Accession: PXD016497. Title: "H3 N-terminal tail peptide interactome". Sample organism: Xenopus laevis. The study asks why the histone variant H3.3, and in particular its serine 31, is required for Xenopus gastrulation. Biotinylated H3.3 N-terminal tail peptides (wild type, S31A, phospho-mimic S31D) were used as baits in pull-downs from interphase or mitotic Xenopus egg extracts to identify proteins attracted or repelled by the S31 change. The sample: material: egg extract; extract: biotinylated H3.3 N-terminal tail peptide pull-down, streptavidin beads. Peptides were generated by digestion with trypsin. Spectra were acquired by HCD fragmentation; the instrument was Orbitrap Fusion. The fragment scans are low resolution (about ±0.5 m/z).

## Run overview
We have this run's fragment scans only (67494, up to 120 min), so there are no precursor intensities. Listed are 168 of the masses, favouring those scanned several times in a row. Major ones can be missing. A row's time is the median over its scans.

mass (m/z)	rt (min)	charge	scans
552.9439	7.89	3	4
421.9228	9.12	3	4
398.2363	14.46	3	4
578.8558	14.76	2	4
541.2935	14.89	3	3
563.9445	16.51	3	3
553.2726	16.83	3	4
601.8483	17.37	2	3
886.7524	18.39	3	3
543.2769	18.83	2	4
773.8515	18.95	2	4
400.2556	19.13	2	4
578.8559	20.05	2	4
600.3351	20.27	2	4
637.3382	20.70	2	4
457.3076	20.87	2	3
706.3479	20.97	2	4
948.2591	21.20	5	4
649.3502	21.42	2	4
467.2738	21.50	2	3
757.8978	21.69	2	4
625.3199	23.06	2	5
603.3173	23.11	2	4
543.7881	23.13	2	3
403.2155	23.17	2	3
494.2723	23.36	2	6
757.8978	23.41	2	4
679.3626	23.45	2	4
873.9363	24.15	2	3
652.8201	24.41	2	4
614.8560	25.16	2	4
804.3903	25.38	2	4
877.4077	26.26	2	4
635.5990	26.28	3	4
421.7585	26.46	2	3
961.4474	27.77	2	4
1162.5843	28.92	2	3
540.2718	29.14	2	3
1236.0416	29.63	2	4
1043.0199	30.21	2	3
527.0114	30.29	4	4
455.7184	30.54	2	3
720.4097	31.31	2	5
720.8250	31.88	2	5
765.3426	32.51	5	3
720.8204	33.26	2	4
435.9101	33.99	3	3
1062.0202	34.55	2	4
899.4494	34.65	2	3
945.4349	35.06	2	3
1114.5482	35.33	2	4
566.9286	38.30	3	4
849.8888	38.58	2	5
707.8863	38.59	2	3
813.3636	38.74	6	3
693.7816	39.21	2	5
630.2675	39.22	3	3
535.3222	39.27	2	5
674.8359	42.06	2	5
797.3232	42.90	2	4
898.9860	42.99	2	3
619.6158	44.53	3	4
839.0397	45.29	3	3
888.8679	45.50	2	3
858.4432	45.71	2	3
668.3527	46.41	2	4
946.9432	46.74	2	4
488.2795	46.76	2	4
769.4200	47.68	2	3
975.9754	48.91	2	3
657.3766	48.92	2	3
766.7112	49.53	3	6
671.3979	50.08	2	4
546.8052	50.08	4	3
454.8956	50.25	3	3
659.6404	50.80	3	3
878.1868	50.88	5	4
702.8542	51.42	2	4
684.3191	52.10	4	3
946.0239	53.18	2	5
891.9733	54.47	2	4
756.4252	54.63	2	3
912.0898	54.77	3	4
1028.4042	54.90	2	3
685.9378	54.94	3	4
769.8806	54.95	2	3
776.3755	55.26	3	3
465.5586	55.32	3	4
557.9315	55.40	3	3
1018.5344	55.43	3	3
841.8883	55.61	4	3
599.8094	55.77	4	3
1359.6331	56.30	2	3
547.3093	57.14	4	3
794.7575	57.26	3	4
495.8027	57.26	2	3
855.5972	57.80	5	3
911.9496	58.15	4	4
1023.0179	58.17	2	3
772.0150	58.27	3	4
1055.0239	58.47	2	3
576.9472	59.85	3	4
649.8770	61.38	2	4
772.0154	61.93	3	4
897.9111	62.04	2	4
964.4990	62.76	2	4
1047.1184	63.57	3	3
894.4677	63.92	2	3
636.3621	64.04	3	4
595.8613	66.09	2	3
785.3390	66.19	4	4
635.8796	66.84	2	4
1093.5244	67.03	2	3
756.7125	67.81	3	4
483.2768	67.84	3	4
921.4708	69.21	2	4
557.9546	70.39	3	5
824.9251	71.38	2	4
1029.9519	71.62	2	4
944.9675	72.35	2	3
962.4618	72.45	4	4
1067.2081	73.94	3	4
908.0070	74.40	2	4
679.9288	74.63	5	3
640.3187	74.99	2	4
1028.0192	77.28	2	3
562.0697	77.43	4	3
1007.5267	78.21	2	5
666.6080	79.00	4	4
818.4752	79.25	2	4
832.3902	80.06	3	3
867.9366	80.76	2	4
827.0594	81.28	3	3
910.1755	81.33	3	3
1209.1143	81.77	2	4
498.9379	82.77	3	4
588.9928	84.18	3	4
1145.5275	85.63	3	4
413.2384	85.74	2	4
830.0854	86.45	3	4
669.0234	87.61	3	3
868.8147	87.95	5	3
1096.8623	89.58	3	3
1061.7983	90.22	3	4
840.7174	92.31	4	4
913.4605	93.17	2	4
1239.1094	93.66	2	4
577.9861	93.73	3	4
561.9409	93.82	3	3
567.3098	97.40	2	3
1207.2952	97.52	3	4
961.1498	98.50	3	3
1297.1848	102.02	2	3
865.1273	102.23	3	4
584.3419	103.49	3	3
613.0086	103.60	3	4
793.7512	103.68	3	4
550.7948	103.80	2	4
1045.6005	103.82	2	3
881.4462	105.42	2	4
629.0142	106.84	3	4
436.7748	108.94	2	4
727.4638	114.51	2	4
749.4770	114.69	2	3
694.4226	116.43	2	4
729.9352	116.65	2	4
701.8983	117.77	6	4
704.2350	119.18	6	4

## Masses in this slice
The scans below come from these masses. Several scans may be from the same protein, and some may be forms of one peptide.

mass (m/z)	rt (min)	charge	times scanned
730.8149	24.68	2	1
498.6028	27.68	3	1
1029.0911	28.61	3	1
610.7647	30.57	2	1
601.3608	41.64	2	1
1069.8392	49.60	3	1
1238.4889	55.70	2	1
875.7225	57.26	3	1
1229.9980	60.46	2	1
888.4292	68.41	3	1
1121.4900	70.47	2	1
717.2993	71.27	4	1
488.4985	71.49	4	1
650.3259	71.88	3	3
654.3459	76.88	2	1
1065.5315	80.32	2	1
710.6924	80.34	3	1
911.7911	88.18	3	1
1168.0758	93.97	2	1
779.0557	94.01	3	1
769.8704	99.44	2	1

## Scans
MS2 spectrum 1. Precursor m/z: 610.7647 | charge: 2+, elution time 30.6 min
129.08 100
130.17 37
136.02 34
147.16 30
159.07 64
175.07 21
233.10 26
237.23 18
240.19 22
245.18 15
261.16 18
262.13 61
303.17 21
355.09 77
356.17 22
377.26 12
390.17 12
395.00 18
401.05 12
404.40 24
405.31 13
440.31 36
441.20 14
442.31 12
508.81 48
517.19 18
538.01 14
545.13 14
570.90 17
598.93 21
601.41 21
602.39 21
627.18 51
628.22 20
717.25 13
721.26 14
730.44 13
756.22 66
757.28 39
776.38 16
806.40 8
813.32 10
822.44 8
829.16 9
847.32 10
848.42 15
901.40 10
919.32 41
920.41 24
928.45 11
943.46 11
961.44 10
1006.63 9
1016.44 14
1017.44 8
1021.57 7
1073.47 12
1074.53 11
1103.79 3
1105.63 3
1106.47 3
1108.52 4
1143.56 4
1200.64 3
Suggested sequence: FGPYESYDSR
Chance of being right: 99%
Protein: DBIRD complex subunit ZNF326 (znf326, A2RV70)
Peak assignments: 756.22 [y(6)], 262.13 [y(2)], 627.18 [y(5)], 508.81 [y(8)²⁺], 919.32 [y(7)], 757.28 [y(6) 13C], 136.02 [imm(Y)], 920.41 [y(7) 13C], 175.07 [y(1)], 628.22 [y(5) 13C], 245.18 [y(2)-NH3], 1016.44 [y(8)], 1073.47 [y(9)], 377.26 [y(3)], 1074.53 [y(9) 13C], 1017.44 [y(8) 13C]

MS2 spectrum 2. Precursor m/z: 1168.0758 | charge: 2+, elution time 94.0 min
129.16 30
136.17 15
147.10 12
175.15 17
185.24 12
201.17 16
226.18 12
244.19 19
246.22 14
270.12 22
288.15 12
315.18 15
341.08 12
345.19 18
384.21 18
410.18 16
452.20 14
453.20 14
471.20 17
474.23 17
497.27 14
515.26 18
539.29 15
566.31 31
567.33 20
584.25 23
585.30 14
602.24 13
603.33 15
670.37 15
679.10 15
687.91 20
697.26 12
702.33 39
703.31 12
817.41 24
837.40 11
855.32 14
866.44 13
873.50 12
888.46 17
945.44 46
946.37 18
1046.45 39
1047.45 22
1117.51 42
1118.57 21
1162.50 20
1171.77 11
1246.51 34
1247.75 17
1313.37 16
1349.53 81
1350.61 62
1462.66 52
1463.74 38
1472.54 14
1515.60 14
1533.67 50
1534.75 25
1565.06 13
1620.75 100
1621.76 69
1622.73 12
Suggested sequence: ISSINSISALCEATGADVEEVAR
Chance of being right: 99%
Protein: UDP-glucose 6-dehydrogenase (XELAEV_18005219mg, A0A974I2P2)
Peak assignments: 1620.75 [y(16)], 1349.53 [y(13)], 1621.76 [y(16) 13C], 1350.61 [y(13) 13C], 1462.66 [y(14)], 1533.67 [y(15)], 945.44 [y(9)], 1117.51 [y(11)], 702.33 [y(6)], 1046.45 [y(10)], 1463.74 [y(14) 13C], 1246.51 [y(12)], 1534.75 [y(15) 13C], 817.41 [y(7)], 584.25 [b(6)-H2O], 270.12 [b(3)-H2O], 1047.45 [y(10) 13C], 1118.57 [y(11) 13C], 345.19 [y(3)], 384.21 [b(4)-NH3], 515.26 [b(5)], 946.37 [y(9) 13C], 175.15 [y(1)], 474.23 [y(4)], 888.46 [y(8)], 201.17 [b(2)], 603.33 [y(5)], 497.27 [b(5)-H2O], 246.22 [y(2)], 602.24 [b(6)], 697.26 [b(7)-H2O], 288.15 [b(3)], 703.31 [y(6) 13C], 873.50 [b(9)]

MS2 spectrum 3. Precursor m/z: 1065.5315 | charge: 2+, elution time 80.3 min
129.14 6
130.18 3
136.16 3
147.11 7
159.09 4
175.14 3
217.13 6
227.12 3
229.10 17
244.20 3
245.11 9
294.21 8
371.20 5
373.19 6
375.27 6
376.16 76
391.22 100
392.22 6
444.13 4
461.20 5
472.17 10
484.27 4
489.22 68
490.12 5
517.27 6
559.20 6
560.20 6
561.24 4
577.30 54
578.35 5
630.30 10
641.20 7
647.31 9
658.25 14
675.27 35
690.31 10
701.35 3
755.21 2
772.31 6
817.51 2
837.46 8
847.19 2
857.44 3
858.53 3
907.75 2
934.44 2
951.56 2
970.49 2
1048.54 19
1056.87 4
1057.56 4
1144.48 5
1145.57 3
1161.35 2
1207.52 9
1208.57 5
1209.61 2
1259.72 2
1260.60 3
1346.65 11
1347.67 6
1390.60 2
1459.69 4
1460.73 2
Suggested sequence: WLDQQISDSSLGVEHFLR
Chance of being right: 90%
Protein: Interferon-induced very large GTPase 1 isoform X1 (LOC108703954, A0A8J0U687)
Peak assignments: 1346.65 [y(12)], 630.30 [y(11)²⁺], 1347.67 [y(12) 13C], 1144.48 [y(10)], 1459.69 [y(13)], 1057.56 [y(9)], 1145.57 [y(10) 13C], 701.35 [y(5)], 857.44 [y(7)], 175.14 [y(1)], 1259.72 [y(11)], 1460.73 [y(13) 13C], 970.49 [y(8)]

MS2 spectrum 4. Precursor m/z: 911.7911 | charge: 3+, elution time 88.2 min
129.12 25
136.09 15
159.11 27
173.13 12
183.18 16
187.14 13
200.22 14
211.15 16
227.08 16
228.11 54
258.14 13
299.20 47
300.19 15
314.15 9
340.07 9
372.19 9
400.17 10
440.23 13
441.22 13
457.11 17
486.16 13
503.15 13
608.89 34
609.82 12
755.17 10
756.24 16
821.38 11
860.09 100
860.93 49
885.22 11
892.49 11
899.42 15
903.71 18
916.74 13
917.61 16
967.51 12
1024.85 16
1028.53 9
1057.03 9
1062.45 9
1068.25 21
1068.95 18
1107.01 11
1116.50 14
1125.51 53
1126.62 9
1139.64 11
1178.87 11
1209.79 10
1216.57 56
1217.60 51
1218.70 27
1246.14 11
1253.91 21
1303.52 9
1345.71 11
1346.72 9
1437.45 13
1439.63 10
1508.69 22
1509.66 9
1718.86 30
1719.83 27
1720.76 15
Suggested sequence: INAWNSDTLPIYEPGLKEVVESCR
Chance of being right: 99%
Protein: UDP-glucose 6-dehydrogenase (XELAEV_18005219mg, A0A974I2P2)
Peak assignments: 860.09 [y(15)²⁺], 1216.57 [y(11)], 228.11 [b(2)], 1125.51 [y(20)²⁺], 1217.60 [y(11) 13C], 299.20 [b(3)], 608.89 [y(11)²⁺], 1718.86 [y(15)], 1719.83 [y(15) 13C], 159.11 [imm(W)], 1508.69 [y(13)], 1253.91 [y(22)²⁺], 1068.25 [y(19)²⁺], 211.15 [b(2)-NH3], 183.18 [y(3)²⁺], 1024.85 [y(18)²⁺], 136.09 [imm(Y)], 200.22 [a(2)], 916.74 [y(16)²⁺], 967.51 [y(17)²⁺], 1345.71 [y(12)], 821.38 [y(7)], 755.17 [y(13)²⁺], 1346.72 [y(12) 13C], 1062.45 [y(9)], 1509.66 [y(13) 13C]

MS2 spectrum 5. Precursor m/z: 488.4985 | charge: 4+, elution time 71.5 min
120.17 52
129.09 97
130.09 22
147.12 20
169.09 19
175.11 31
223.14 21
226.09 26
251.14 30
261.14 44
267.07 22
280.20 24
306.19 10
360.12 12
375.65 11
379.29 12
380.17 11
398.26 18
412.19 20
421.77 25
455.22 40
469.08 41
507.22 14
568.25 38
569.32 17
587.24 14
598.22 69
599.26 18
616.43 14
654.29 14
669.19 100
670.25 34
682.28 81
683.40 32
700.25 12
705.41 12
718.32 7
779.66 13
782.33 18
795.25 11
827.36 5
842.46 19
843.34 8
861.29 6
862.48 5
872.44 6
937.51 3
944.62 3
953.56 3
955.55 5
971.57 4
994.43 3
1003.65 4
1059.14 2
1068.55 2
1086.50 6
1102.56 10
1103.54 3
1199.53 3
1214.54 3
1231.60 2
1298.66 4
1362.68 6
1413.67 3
Suggested sequence: FDKPVMEFLHECIVNK via the M+2 peak
Chance of being right: 99%
Protein: DBIRD complex subunit ZNF326 (znf326, A2RV70)
Peak assignments: 129.09 [y(1)-H2O], 682.28 [y(11)²⁺], 120.17 [imm(F)], 261.14 [y(2)], 455.22 [y(11)³⁺ or y(4)-H2O], 421.77 [y(7)²⁺], 147.12 [y(1)], 842.46 [y(7)], 616.43 [y(10)²⁺], 587.24 [b(5)], 779.66 [y(13)²⁺], 360.12 [y(3)], 705.41 [y(6)], 700.25 [b(6)-H2O], 795.25 [b(13)²⁺], 1102.56 [y(9)], 843.34 [y(7) 13C], 718.32 [b(6)], 1362.68 [y(11)], 955.55 [y(8)], 994.43 [b(8)], 937.51 [y(8)-H2O], 1103.54 [y(9) 13C], 1214.54 [y(10)-NH3], 1231.60 [y(10)]

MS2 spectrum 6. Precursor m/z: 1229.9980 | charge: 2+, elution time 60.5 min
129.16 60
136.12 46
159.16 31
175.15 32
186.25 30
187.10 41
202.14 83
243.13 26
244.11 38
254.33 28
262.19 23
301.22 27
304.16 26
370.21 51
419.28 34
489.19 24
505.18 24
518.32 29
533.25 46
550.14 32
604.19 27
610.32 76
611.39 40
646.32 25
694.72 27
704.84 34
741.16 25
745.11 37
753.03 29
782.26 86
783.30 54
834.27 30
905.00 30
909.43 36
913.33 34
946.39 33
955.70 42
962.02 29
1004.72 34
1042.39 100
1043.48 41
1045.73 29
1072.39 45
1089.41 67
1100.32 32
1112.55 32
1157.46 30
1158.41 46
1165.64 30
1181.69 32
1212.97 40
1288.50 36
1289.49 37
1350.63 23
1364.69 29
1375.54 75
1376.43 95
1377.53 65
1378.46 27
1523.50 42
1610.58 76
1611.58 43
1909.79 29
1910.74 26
Suggested sequence: SVNSYGNQSFSMDEMGDSNFSR
Chance of being right: 99%
Protein: DBIRD complex subunit ZNF326 (znf326, A2RV70)
Peak assignments: 1042.39 [y(9)], 782.26 [y(7)], 610.32 [y(5)], 1375.54 [y(12)], 783.30 [y(7) 13C], 370.21 [b(4)-H2O], 136.12 [imm(Y)], 533.25 [b(5)-H2O], 1043.48 [y(9) 13C], 187.10 [b(2)], 611.39 [y(5) 13C], 909.43 [a(9)], 1288.50 [y(11)], 913.33 [y(8)], 175.15 [y(1)], 159.16 [a(2)], 1157.46 [y(10)], 753.03 [y(13)-H2O²⁺], 301.22 [b(3)], 505.18 [y(4)-H2O], 262.19 [y(2)]

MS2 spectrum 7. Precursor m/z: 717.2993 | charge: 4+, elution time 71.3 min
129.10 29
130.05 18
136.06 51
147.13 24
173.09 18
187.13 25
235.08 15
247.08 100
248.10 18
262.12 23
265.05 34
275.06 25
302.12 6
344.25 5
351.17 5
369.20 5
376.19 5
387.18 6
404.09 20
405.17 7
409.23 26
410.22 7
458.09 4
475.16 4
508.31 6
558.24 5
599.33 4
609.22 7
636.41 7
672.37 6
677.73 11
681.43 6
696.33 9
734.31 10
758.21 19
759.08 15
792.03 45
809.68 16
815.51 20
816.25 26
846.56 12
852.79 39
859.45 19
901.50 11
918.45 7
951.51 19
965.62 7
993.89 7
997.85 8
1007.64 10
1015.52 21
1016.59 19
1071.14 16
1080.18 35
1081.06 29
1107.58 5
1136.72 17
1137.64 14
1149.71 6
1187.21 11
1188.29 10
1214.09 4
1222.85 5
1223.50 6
Suggested sequence: unassigned

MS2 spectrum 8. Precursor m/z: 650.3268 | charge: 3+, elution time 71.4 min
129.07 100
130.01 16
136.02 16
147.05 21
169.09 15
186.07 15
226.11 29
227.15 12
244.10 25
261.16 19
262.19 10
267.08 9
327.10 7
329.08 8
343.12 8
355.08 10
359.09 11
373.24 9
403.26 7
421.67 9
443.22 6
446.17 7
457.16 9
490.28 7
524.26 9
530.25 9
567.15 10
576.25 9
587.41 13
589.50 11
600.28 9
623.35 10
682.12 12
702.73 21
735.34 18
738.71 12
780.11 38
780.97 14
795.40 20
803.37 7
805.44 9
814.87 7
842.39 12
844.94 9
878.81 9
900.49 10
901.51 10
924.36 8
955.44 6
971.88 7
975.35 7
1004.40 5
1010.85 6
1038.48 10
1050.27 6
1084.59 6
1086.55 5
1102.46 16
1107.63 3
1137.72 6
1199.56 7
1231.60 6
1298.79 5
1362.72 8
Suggested sequence: FDKPVMEFLHECIVNK
Chance of being right: 99%
Protein: DBIRD complex subunit ZNF326 (znf326, A2RV70)
Peak assignments: 129.07 [y(1)-H2O], 780.11 [y(13)²⁺], 244.10 [y(2)-NH3], 147.05 [y(1)], 795.40 [b(13)²⁺], 261.16 [y(2)], 1102.46 [y(9)], 587.41 [b(5)], 842.39 [y(7)], 682.12 [y(11)²⁺], 738.71 [b(12)²⁺], 901.51 [y(15)²⁺], 844.94 [b(14)²⁺], 373.24 [b(3)-H2O], 576.25 [y(5)], 421.67 [y(7)²⁺], 343.12 [y(3)-NH3], 1362.72 [y(11)], 1231.60 [y(10)], 955.44 [y(8)], 1084.59 [y(9)-H2O], 1107.63 [b(9)]

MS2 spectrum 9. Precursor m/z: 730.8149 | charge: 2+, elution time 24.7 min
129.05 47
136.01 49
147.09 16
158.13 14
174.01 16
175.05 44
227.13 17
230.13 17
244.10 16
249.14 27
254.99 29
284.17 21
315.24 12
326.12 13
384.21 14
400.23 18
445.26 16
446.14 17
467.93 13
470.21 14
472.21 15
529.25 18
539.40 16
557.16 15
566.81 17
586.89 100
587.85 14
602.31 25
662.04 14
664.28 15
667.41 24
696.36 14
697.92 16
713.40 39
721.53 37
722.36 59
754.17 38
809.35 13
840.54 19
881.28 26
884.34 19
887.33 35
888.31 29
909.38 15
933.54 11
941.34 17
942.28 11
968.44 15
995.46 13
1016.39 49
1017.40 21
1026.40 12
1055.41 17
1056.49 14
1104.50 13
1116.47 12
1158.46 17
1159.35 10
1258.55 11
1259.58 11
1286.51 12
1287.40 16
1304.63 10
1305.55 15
Suggested sequence: (+42.01)-MDREYGSYNQR
Chance of being right: 99%
Protein: DBIRD complex subunit ZNF326 (znf326, A2RV70)
Peak assignments: 586.89 [y(9)²⁺], 1016.39 [y(8)], 136.01 [imm(Y)], 175.05 [y(1)], 721.53 [precursor-H2O²⁺], 887.33 [y(7)], 881.28 [b(7)], 1017.40 [y(8) 13C], 1158.46 [b(9)], 445.26 [b(3)], 1287.40 [y(10)], 174.01 [b(1)], 557.16 [b(4)-NH3], 1026.40 [b(8)-H2O], 1286.51 [b(10)], 1159.35 [b(9) 13C]

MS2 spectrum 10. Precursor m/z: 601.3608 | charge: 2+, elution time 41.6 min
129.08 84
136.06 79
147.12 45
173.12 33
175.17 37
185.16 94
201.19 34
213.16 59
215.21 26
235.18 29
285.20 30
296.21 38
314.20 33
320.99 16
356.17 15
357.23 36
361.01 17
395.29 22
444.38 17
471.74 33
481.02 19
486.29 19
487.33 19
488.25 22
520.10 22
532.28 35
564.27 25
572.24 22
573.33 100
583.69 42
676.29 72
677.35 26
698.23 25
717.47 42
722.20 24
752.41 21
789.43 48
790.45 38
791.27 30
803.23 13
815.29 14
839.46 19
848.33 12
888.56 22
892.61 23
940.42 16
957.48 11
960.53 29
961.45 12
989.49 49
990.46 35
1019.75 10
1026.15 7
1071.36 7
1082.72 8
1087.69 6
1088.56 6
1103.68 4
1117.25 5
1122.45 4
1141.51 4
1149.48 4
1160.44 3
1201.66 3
Suggested sequence: VITVLGVQSTGK
Chance of being right: 95%
Protein: Interferon-induced very large GTPase 1 isoform X1 (LOC108703954, A0A8J0U687)
Peak assignments: 185.16 [a(2)], 129.08 [y(1)-H2O], 676.29 [y(7)], 213.16 [b(2)], 989.49 [y(10)], 789.43 [y(8)], 147.12 [y(1)], 296.21 [b(3)-H2O], 990.46 [y(10) 13C], 314.20 [b(3)], 677.35 [y(7) 13C], 888.56 [y(9)], 395.29 [b(4)-H2O], 486.29 [y(10)-H2O²⁺]

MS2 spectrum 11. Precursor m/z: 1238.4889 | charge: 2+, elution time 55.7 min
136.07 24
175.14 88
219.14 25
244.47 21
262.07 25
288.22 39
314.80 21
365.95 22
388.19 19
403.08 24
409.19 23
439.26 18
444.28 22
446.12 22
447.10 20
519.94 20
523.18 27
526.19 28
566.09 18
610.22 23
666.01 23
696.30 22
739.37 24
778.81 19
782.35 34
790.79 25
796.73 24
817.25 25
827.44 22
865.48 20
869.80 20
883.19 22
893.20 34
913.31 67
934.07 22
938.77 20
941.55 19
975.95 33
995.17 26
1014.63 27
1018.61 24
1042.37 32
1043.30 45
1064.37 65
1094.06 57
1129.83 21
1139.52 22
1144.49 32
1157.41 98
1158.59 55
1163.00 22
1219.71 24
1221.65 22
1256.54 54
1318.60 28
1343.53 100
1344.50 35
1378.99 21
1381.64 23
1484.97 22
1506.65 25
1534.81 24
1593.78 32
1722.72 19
Suggested sequence: SMDSYGNQSYSVDEMGDSNFSR
Chance of being right: 99%
Protein: a variant or close relative of DBIRD complex subunit ZNF326 (znf326, A2RV70)
Peak assignments: 1343.53 [y(12)], 1157.41 [y(10)], 175.14 [y(1)], 913.31 [y(8)], 1158.59 [y(10) 13C], 1256.54 [y(11)], 1344.50 [y(12) 13C], 782.35 [y(7)], 1042.37 [y(9)], 1593.78 [y(14)], 523.18 [y(4)], 1506.65 [y(13)], 262.07 [y(2)], 219.14 [b(2)], 136.07 [imm(Y)], 403.08 [b(4)-H2O], 409.19 [y(3)], 610.22 [y(5)], 883.19 [b(8)], 1139.52 [y(10)-H2O], 566.09 [b(5)-H2O]

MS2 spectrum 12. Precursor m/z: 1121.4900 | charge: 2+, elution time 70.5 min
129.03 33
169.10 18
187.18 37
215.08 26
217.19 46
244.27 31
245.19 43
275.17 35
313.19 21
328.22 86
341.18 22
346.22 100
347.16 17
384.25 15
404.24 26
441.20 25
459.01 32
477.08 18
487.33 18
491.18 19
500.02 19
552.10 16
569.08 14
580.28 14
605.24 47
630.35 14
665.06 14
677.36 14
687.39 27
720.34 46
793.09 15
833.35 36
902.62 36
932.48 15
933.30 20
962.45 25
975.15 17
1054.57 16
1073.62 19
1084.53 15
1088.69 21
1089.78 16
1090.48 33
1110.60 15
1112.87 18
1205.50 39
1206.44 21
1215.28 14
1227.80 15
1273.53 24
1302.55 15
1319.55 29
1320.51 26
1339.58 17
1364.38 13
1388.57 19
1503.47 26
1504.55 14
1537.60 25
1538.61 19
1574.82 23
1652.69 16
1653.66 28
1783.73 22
Suggested sequence: LMTIMDSMNDQELDNTDGAK
Chance of being right: 99%
Protein: Signal recognition particle 54 kDa protein (XELAEV_18039951mg, A0A974C8R3)
Peak assignments: 346.22 [b(3)], 328.22 [b(3)-H2O], 605.24 [y(6)], 217.19 [a(2)], 720.34 [y(7)], 245.19 [b(2)], 1205.50 [y(11)], 833.35 [y(8)], 275.17 [y(3)], 129.03 [y(1)-H2O], 1090.48 [y(10)], 1319.55 [y(12)], 687.39 [b(6)-H2O], 1320.51 [y(12) 13C], 441.20 [b(4)-H2O], 1537.60 [y(14)], 962.45 [y(9)], 1783.73 [y(16)], 1206.44 [y(11) 13C], 491.18 [y(5)], 1538.61 [y(14) 13C], 1652.69 [y(15)], 1302.55 [y(12)-NH3], 677.36 [a(6)]

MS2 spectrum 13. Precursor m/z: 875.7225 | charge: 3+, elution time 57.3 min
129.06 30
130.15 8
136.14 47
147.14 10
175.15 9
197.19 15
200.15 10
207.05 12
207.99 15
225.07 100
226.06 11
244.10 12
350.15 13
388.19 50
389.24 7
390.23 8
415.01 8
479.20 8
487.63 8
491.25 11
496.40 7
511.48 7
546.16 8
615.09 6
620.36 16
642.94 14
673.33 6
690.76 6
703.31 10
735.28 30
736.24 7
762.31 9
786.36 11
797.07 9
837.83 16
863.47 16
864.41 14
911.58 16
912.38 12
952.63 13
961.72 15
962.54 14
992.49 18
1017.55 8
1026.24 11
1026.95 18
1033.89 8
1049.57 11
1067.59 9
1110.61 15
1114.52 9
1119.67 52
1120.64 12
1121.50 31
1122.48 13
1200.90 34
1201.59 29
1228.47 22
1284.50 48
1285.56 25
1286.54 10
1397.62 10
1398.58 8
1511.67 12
Suggested sequence: SHYWETFYNIYEEKDETQSR
Chance of being right: 99%
Protein: Interferon-induced very large GTPase 1 isoform X1 (LOC108703954, A0A8J0U687)
Peak assignments: 225.07 [b(2)], 1119.67 [y(17)²⁺], 388.19 [b(3)], 1284.50 [y(10)], 136.14 [imm(Y)], 1200.90 [y(18)²⁺], 1121.50 [y(9)], 735.28 [y(6)], 1285.56 [y(10) 13C], 1228.47 [b(9)], 1026.95 [y(16)²⁺], 992.49 [y(8)], 863.47 [y(7)], 837.83 [y(13)²⁺], 911.58 [y(14)²⁺], 620.36 [y(5)], 197.19 [a(2)], 642.94 [y(10)²⁺], 1122.48 [y(9) 13C], 1511.67 [y(12)], 244.10 [y(2)-H2O], 207.05 [b(2)-H2O], 786.36 [b(6)-H2O], 491.25 [y(4)], 1397.62 [y(11)], 703.31 [b(5)], 1114.52 [b(8)], 175.15 [y(1)], 390.23 [y(3)], 1017.55 [y(16)-H2O²⁺], 1398.58 [y(11) 13C], 736.24 [y(6) 13C], 389.24 [b(3) 13C], 615.09 [b(9)²⁺]

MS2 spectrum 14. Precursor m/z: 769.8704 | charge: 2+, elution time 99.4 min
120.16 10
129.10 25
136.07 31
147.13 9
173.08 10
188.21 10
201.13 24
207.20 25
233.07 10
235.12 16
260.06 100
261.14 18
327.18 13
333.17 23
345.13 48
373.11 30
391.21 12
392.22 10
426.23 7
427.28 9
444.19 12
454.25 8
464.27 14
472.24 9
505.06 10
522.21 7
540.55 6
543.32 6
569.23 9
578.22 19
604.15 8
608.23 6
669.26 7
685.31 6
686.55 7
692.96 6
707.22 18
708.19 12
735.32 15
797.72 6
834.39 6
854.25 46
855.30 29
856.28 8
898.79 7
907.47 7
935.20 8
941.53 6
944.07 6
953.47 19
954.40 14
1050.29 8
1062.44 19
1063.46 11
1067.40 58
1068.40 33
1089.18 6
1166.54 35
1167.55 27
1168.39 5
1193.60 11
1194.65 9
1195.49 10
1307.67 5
Suggested sequence: SGDIVNVFENMWK
Chance of being right: 99%
Protein: Interferon-induced very large GTPase 1 isoform X1 (LOC108703954, A0A8J0U687)
Peak assignments: 260.06 [b(3)], 1067.40 [y(8)], 345.13 [a(4)], 854.25 [y(6)], 1166.54 [y(9)], 1068.40 [y(8) 13C], 373.11 [b(4)], 855.30 [y(6) 13C], 1167.55 [y(9) 13C], 129.10 [y(1)-H2O], 333.17 [y(2)], 578.22 [y(4)], 953.47 [y(7)], 707.22 [y(5)], 464.27 [y(3)], 954.40 [y(7) 13C], 444.19 [a(5)], 120.16 [imm(F)], 472.24 [b(5)], 147.13 [y(1)], 569.23 [b(6)-NH3], 454.25 [b(5)-H2O], 685.31 [b(7)]

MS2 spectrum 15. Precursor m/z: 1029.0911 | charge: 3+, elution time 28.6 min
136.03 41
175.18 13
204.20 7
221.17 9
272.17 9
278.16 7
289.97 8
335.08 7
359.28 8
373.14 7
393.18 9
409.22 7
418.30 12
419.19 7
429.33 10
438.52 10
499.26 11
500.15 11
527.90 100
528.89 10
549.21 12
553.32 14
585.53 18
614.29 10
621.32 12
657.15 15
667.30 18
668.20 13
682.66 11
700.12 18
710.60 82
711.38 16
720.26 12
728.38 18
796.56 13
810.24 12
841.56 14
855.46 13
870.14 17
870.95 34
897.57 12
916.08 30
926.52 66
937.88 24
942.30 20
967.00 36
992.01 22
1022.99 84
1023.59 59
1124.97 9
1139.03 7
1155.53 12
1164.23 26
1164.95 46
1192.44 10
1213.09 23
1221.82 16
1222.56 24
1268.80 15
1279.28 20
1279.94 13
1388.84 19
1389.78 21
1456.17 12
Suggested sequence: SGYGYNDHEQGHFGDSYDGRYENPYR via the M+2 peak
Chance of being right: 70%
Alternative assignments: SGYGYN(+0.98)DHEQGHFGDSYDGRYENPYR via the M+1 peak (prob. 20%); SGYGYNDHEQ(+0.98)GHFGDSYDGRYENPYR via the M+1 peak (prob. 10%)
Protein: DBIRD complex subunit ZNF326 (znf326, A2RV70)
Peak assignments, taking the likeliest candidate: 527.90 [b(5)], 710.60 [y(11)²⁺], 926.52 [y(23)³⁺], 136.03 [imm(Y)], 967.00 [y(16)²⁺], 916.08 [b(24)³⁺], 1164.23 [y(19)²⁺], 1388.84 [y(23)²⁺], 870.14 [y(14)²⁺], 1221.82 [y(20)²⁺], 796.56 [y(13)²⁺ or b(21)-H2O³⁺], 549.21 [y(4)], 499.26 [y(7)²⁺], 528.89 [b(5) 13C], 289.97 [b(3)-H2O]

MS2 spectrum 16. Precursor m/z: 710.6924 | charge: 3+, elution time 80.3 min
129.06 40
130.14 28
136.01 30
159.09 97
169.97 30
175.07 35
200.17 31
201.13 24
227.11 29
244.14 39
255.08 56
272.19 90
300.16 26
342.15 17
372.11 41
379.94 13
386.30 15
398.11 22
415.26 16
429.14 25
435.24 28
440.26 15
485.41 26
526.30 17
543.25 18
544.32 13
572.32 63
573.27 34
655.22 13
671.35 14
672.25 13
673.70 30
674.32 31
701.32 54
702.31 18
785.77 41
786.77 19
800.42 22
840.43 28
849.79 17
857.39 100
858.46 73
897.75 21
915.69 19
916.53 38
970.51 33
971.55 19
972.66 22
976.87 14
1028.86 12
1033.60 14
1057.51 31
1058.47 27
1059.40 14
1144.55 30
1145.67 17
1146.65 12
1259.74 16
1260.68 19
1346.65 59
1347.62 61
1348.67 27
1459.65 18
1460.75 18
Same neutral mass as scan 3, at another charge and at about the same time. Shared peaks include scan 3's y(5), y(7), y(8), y(9), y(10), y(11), y(12) and y(13).
Suggested sequence: WLDQQISDSSLGVEHFLR
Chance of being right: 99%
Protein: Interferon-induced very large GTPase 1 isoform X1 (LOC108703954, A0A8J0U687)
Peak assignments: 857.39 [y(7)], 159.09 [imm(W)], 272.19 [a(2)], 572.32 [y(4)], 1347.62 [y(12) 13C], 1346.65 [y(12)], 701.32 [y(5)], 175.07 [y(1)], 970.51 [y(8)], 674.32 [y(12)²⁺], 1057.51 [y(9)], 1144.55 [y(10)], 840.43 [y(7)-NH3], 435.24 [y(3)], 300.16 [b(2)], 429.14 [y(7)²⁺], 972.66 [y(17)²⁺], 800.42 [y(6)], 971.55 [y(8) 13C], 1459.65 [y(13)], 702.31 [y(5) 13C], 543.25 [b(4)], 1460.75 [y(13) 13C], 1145.67 [y(10) 13C], 1259.74 [y(11)], 415.26 [b(3)], 671.35 [b(5)]

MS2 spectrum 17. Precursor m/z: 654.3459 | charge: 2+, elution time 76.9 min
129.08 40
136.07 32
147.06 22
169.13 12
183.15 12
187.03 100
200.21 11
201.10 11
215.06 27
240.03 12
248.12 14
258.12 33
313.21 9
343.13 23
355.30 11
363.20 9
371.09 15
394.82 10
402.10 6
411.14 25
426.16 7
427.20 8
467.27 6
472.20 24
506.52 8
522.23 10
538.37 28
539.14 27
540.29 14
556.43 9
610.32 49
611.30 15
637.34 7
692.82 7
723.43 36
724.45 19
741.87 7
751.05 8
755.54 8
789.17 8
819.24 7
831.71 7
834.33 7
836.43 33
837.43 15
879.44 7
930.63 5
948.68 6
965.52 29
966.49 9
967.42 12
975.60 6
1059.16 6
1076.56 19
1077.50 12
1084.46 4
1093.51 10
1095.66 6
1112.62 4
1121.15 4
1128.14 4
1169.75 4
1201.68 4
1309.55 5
Suggested sequence: DVQELLAQYTK
Chance of being right: 99%
Protein: Signal recognition particle 54 kDa protein (XELAEV_18039951mg, A0A974C8R3)
Peak assignments: 187.03 [a(2)], 610.32 [y(5)], 129.08 [y(1)-H2O], 723.43 [y(6)], 836.43 [y(7)], 136.07 [imm(Y)], 965.52 [y(8)], 538.37 [y(9)-H2O²⁺], 215.06 [b(2)], 411.14 [y(3)], 472.20 [b(4)], 343.13 [b(3)], 147.06 [y(1)], 1076.56 [y(9)-NH3], 724.45 [y(6) 13C], 837.43 [y(7) 13C], 611.30 [y(5) 13C], 248.12 [y(2)], 1077.50 [y(9)-NH3 13C], 1093.51 [y(9)], 522.23 [y(4)-NH3], 966.49 [y(8) 13C], 879.44 [b(8)-H2O]

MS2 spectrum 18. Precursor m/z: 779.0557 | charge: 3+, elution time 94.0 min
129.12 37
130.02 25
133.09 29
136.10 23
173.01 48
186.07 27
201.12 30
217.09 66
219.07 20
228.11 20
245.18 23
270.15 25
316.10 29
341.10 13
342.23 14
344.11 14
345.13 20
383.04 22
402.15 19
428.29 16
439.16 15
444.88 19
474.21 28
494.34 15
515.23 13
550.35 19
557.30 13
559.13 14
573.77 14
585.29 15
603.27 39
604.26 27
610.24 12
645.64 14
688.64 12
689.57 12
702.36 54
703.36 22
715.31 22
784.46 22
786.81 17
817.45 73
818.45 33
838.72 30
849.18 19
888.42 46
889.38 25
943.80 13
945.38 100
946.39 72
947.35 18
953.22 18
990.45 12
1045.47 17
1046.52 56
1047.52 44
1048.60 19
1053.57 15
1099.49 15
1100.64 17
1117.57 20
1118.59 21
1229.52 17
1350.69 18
The same neutral mass as scan 2, at another charge and at about the same time. The peaks in common include that scan's y(3), y(4), y(5), y(6), y(8), y(9), y(10) and y(11).
Suggested sequence: ISSINSISALCEATGADVEEVAR
Chance of being right: 99%
Protein: UDP-glucose 6-dehydrogenase (XELAEV_18005219mg, A0A974I2P2)
Peak assignments: 945.38 [y(9)], 817.45 [y(7) or b(17)²⁺], 946.39 [y(9) 13C], 1046.52 [y(10)], 702.36 [y(6)], 173.01 [a(2)], 888.42 [y(8)], 1047.52 [y(10) 13C], 603.27 [y(5)], 201.12 [b(2)], 474.21 [y(4)], 889.38 [y(8) 13C], 270.15 [b(3)-H2O], 715.31 [b(7) or b(15)-H2O²⁺], 703.36 [y(6) 13C], 784.46 [b(8)-H2O], 345.13 [y(3)], 228.11 [y(2)-H2O], 1117.57 [y(11)], 444.88 [y(8)²⁺], 550.35 [y(11)-H2O²⁺], 1229.52 [y(12)-NH3], 1045.47 [b(21)²⁺], 1099.49 [y(11)-H2O], 585.29 [b(6)-NH3 or y(5)-H2O], 645.64 [b(13)²⁺], 559.13 [y(11)²⁺], 515.23 [b(5)], 610.24 [b(12)²⁺]

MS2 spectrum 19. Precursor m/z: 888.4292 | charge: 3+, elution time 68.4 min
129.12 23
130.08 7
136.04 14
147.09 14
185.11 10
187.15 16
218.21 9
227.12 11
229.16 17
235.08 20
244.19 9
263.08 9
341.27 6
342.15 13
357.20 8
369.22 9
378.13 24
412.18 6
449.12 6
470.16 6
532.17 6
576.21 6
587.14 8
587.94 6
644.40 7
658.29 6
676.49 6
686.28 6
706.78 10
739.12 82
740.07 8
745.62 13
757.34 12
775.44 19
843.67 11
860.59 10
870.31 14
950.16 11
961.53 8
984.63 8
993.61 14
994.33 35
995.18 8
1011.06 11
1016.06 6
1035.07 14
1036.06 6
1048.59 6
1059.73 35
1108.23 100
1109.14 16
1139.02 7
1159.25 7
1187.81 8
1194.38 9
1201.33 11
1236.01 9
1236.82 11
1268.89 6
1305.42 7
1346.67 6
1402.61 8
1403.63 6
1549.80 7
Suggested sequence: MMDAPPSATVIFGGDTNLRDQEVAK
Chance of being right: 99%
Protein: Tyrosyl-DNA phosphodiesterase 2 (tdp2, A5D8M0)
Peak assignments: 1108.23 [y(21)²⁺], 739.12 [y(21)³⁺], 1059.73 [y(20)²⁺], 378.13 [b(3)], 129.12 [y(1)-H2O], 235.08 [a(2)], 775.44 [y(14)²⁺], 147.09 [y(1)], 745.62 [b(15)²⁺], 1201.33 [y(23)²⁺], 1011.06 [y(19)²⁺], 706.78 [y(20)³⁺], 263.08 [b(2)], 218.21 [y(2)], 1402.61 [y(13)], 1549.80 [y(14)], 449.12 [b(4)], 1403.63 [y(13) 13C]

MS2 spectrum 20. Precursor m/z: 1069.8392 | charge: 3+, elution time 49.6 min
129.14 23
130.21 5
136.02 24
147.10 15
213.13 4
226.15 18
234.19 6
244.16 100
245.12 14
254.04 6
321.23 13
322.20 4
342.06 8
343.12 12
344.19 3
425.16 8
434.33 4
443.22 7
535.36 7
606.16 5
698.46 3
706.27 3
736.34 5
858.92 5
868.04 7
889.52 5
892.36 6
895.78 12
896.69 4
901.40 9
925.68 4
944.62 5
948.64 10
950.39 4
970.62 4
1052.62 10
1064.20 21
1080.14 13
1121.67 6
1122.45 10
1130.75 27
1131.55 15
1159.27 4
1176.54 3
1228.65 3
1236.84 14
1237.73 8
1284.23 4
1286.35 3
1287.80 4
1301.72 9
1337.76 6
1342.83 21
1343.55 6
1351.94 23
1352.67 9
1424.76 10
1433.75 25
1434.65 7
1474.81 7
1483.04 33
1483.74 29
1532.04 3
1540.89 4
Suggested sequence: RSFYPISLSPIYEDDSSSEDILSTCASPK
Chance of being right: 90%
Protein: Uncharacterized protein LOC108707893 (LOC108707893, A0A8J1M783)
Peak assignments: 244.16 [y(2) or b(2)], 1483.04 [y(27)²⁺ or b(27)²⁺], 136.02 [imm(Y)], 1351.94 [b(24)²⁺], 129.14 [a(1) or y(1)-H2O], 1064.20 [precursor-H2O³⁺], 226.15 [b(2)-H2O or y(2)-H2O], 147.10 [y(1)], 1122.45 [y(21)²⁺], 1424.76 [b(12)], 901.40 [y(9)-H2O], 1301.72 [b(23)²⁺], 1337.76 [y(13)], 606.16 [y(6)], 970.62 [b(17)-H2O²⁺]

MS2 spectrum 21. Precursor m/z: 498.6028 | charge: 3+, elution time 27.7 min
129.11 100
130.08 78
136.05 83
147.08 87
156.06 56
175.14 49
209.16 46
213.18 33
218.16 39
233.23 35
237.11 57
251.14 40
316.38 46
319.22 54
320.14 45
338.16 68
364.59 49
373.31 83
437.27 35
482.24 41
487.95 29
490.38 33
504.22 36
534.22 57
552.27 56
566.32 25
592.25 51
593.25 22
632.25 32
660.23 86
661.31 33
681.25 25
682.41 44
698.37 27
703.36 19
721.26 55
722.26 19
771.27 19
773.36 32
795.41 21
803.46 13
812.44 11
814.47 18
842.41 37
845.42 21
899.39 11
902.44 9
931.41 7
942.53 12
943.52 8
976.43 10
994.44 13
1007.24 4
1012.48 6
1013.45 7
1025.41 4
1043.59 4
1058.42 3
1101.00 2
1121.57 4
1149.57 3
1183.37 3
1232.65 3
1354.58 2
Suggested sequence: FLRNELESSVTAK
Chance of being right: 95%
Protein: Interferon-induced very large GTPase 1 isoform X1 (LOC108703954, A0A8J0U687)
Peak assignments: 129.11 [y(1)-H2O], 147.08 [y(1)], 660.23 [b(5)], 721.26 [y(7)], 319.22 [y(3)], 592.25 [y(6)], 209.16 [b(3)²⁺], 482.24 [y(9)²⁺], 218.16 [y(2)], 233.23 [a(2)], 661.31 [b(5) 13C], 773.36 [b(6)], 593.25 [y(6) 13C], 722.26 [y(7) 13C], 703.36 [y(7)-H2O], 902.44 [b(7)], 1058.42 [b(9)-H2O]

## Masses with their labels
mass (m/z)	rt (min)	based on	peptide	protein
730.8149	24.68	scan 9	(+42.01)-MDREYGSYNQR	znf326
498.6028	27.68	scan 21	FLRNELESSVTAK	Interferon-induced very large GTPase 1 isoform X1 (A0A8J0U687)
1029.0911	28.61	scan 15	SGYGYNDHEQGHFGDSYDGRYENPYR via the M+2 peak (uncertain)	znf326
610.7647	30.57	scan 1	FGPYESYDSR	znf326
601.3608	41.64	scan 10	VITVLGVQSTGK	Interferon-induced very large GTPase 1 isoform X1 (A0A8J0U687)
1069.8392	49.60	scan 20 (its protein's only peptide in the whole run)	RSFYPISLSPIYEDDSSSEDILSTCASPK	Uncharacterized protein LOC108707893 (A0A8J1M783) (rests on one peptide)
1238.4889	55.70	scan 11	SMDSYGNQSYSVDEMGDSNFSR	a variant or close relative of znf326
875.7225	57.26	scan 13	SHYWETFYNIYEEKDETQSR	Interferon-induced very large GTPase 1 isoform X1 (A0A8J0U687)
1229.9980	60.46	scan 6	SVNSYGNQSFSMDEMGDSNFSR	znf326
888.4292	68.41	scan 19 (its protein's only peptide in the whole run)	MMDAPPSATVIFGGDTNLRDQEVAK	tdp2 (rests on one peptide)
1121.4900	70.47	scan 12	LMTIMDSMNDQELDNTDGAK	Signal recognition particle 54 kDa protein (A0A974C8R3)
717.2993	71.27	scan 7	no label	-
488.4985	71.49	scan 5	FDKPVMEFLHECIVNK via the M+2 peak	znf326
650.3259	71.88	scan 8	FDKPVMEFLHECIVNK	znf326
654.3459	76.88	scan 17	DVQELLAQYTK	Signal recognition particle 54 kDa protein (A0A974C8R3)
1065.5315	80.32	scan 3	WLDQQISDSSLGVEHFLR	Interferon-induced very large GTPase 1 isoform X1 (A0A8J0U687)
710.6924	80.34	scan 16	WLDQQISDSSLGVEHFLR	Interferon-induced very large GTPase 1 isoform X1 (A0A8J0U687)
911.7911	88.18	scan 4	INAWNSDTLPIYEPGLKEVVESCR	UDP-glucose 6-dehydrogenase (A0A974I2P2)
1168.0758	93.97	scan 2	ISSINSISALCEATGADVEEVAR	UDP-glucose 6-dehydrogenase (A0A974I2P2)
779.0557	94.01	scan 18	ISSINSISALCEATGADVEEVAR	UDP-glucose 6-dehydrogenase (A0A974I2P2)
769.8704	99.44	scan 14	SGDIVNVFENMWK	Interferon-induced very large GTPase 1 isoform X1 (A0A8J0U687)

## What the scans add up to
- Scans 1, 5, 6, 8, 9, 11 and 15: 6 peptides of DBIRD complex subunit ZNF326 (znf326, A2RV70) or of its close relatives.
- Scans 2, 4 and 18: 2 peptides of UDP-glucose 6-dehydrogenase (XELAEV_18005219mg, A0A974I2P2). These scans cover residues 42-65 and 231-253 of its 494 residues.
- Scans 3, 10, 13, 14, 16 and 21: 5 peptides of Interferon-induced very large GTPase 1 isoform X1 (LOC108703954, A0A8J0U687). These scans cover residues 665-682, 758-769, 1113-1125, 1170-1182 and 1357-1376 of its 1711 residues.
- Scans 12 and 17: 2 peptides of Signal recognition particle 54 kDa protein (XELAEV_18039951mg, A0A974C8R3). These scans cover residues 375-394 and 416-426 of its 504 residues.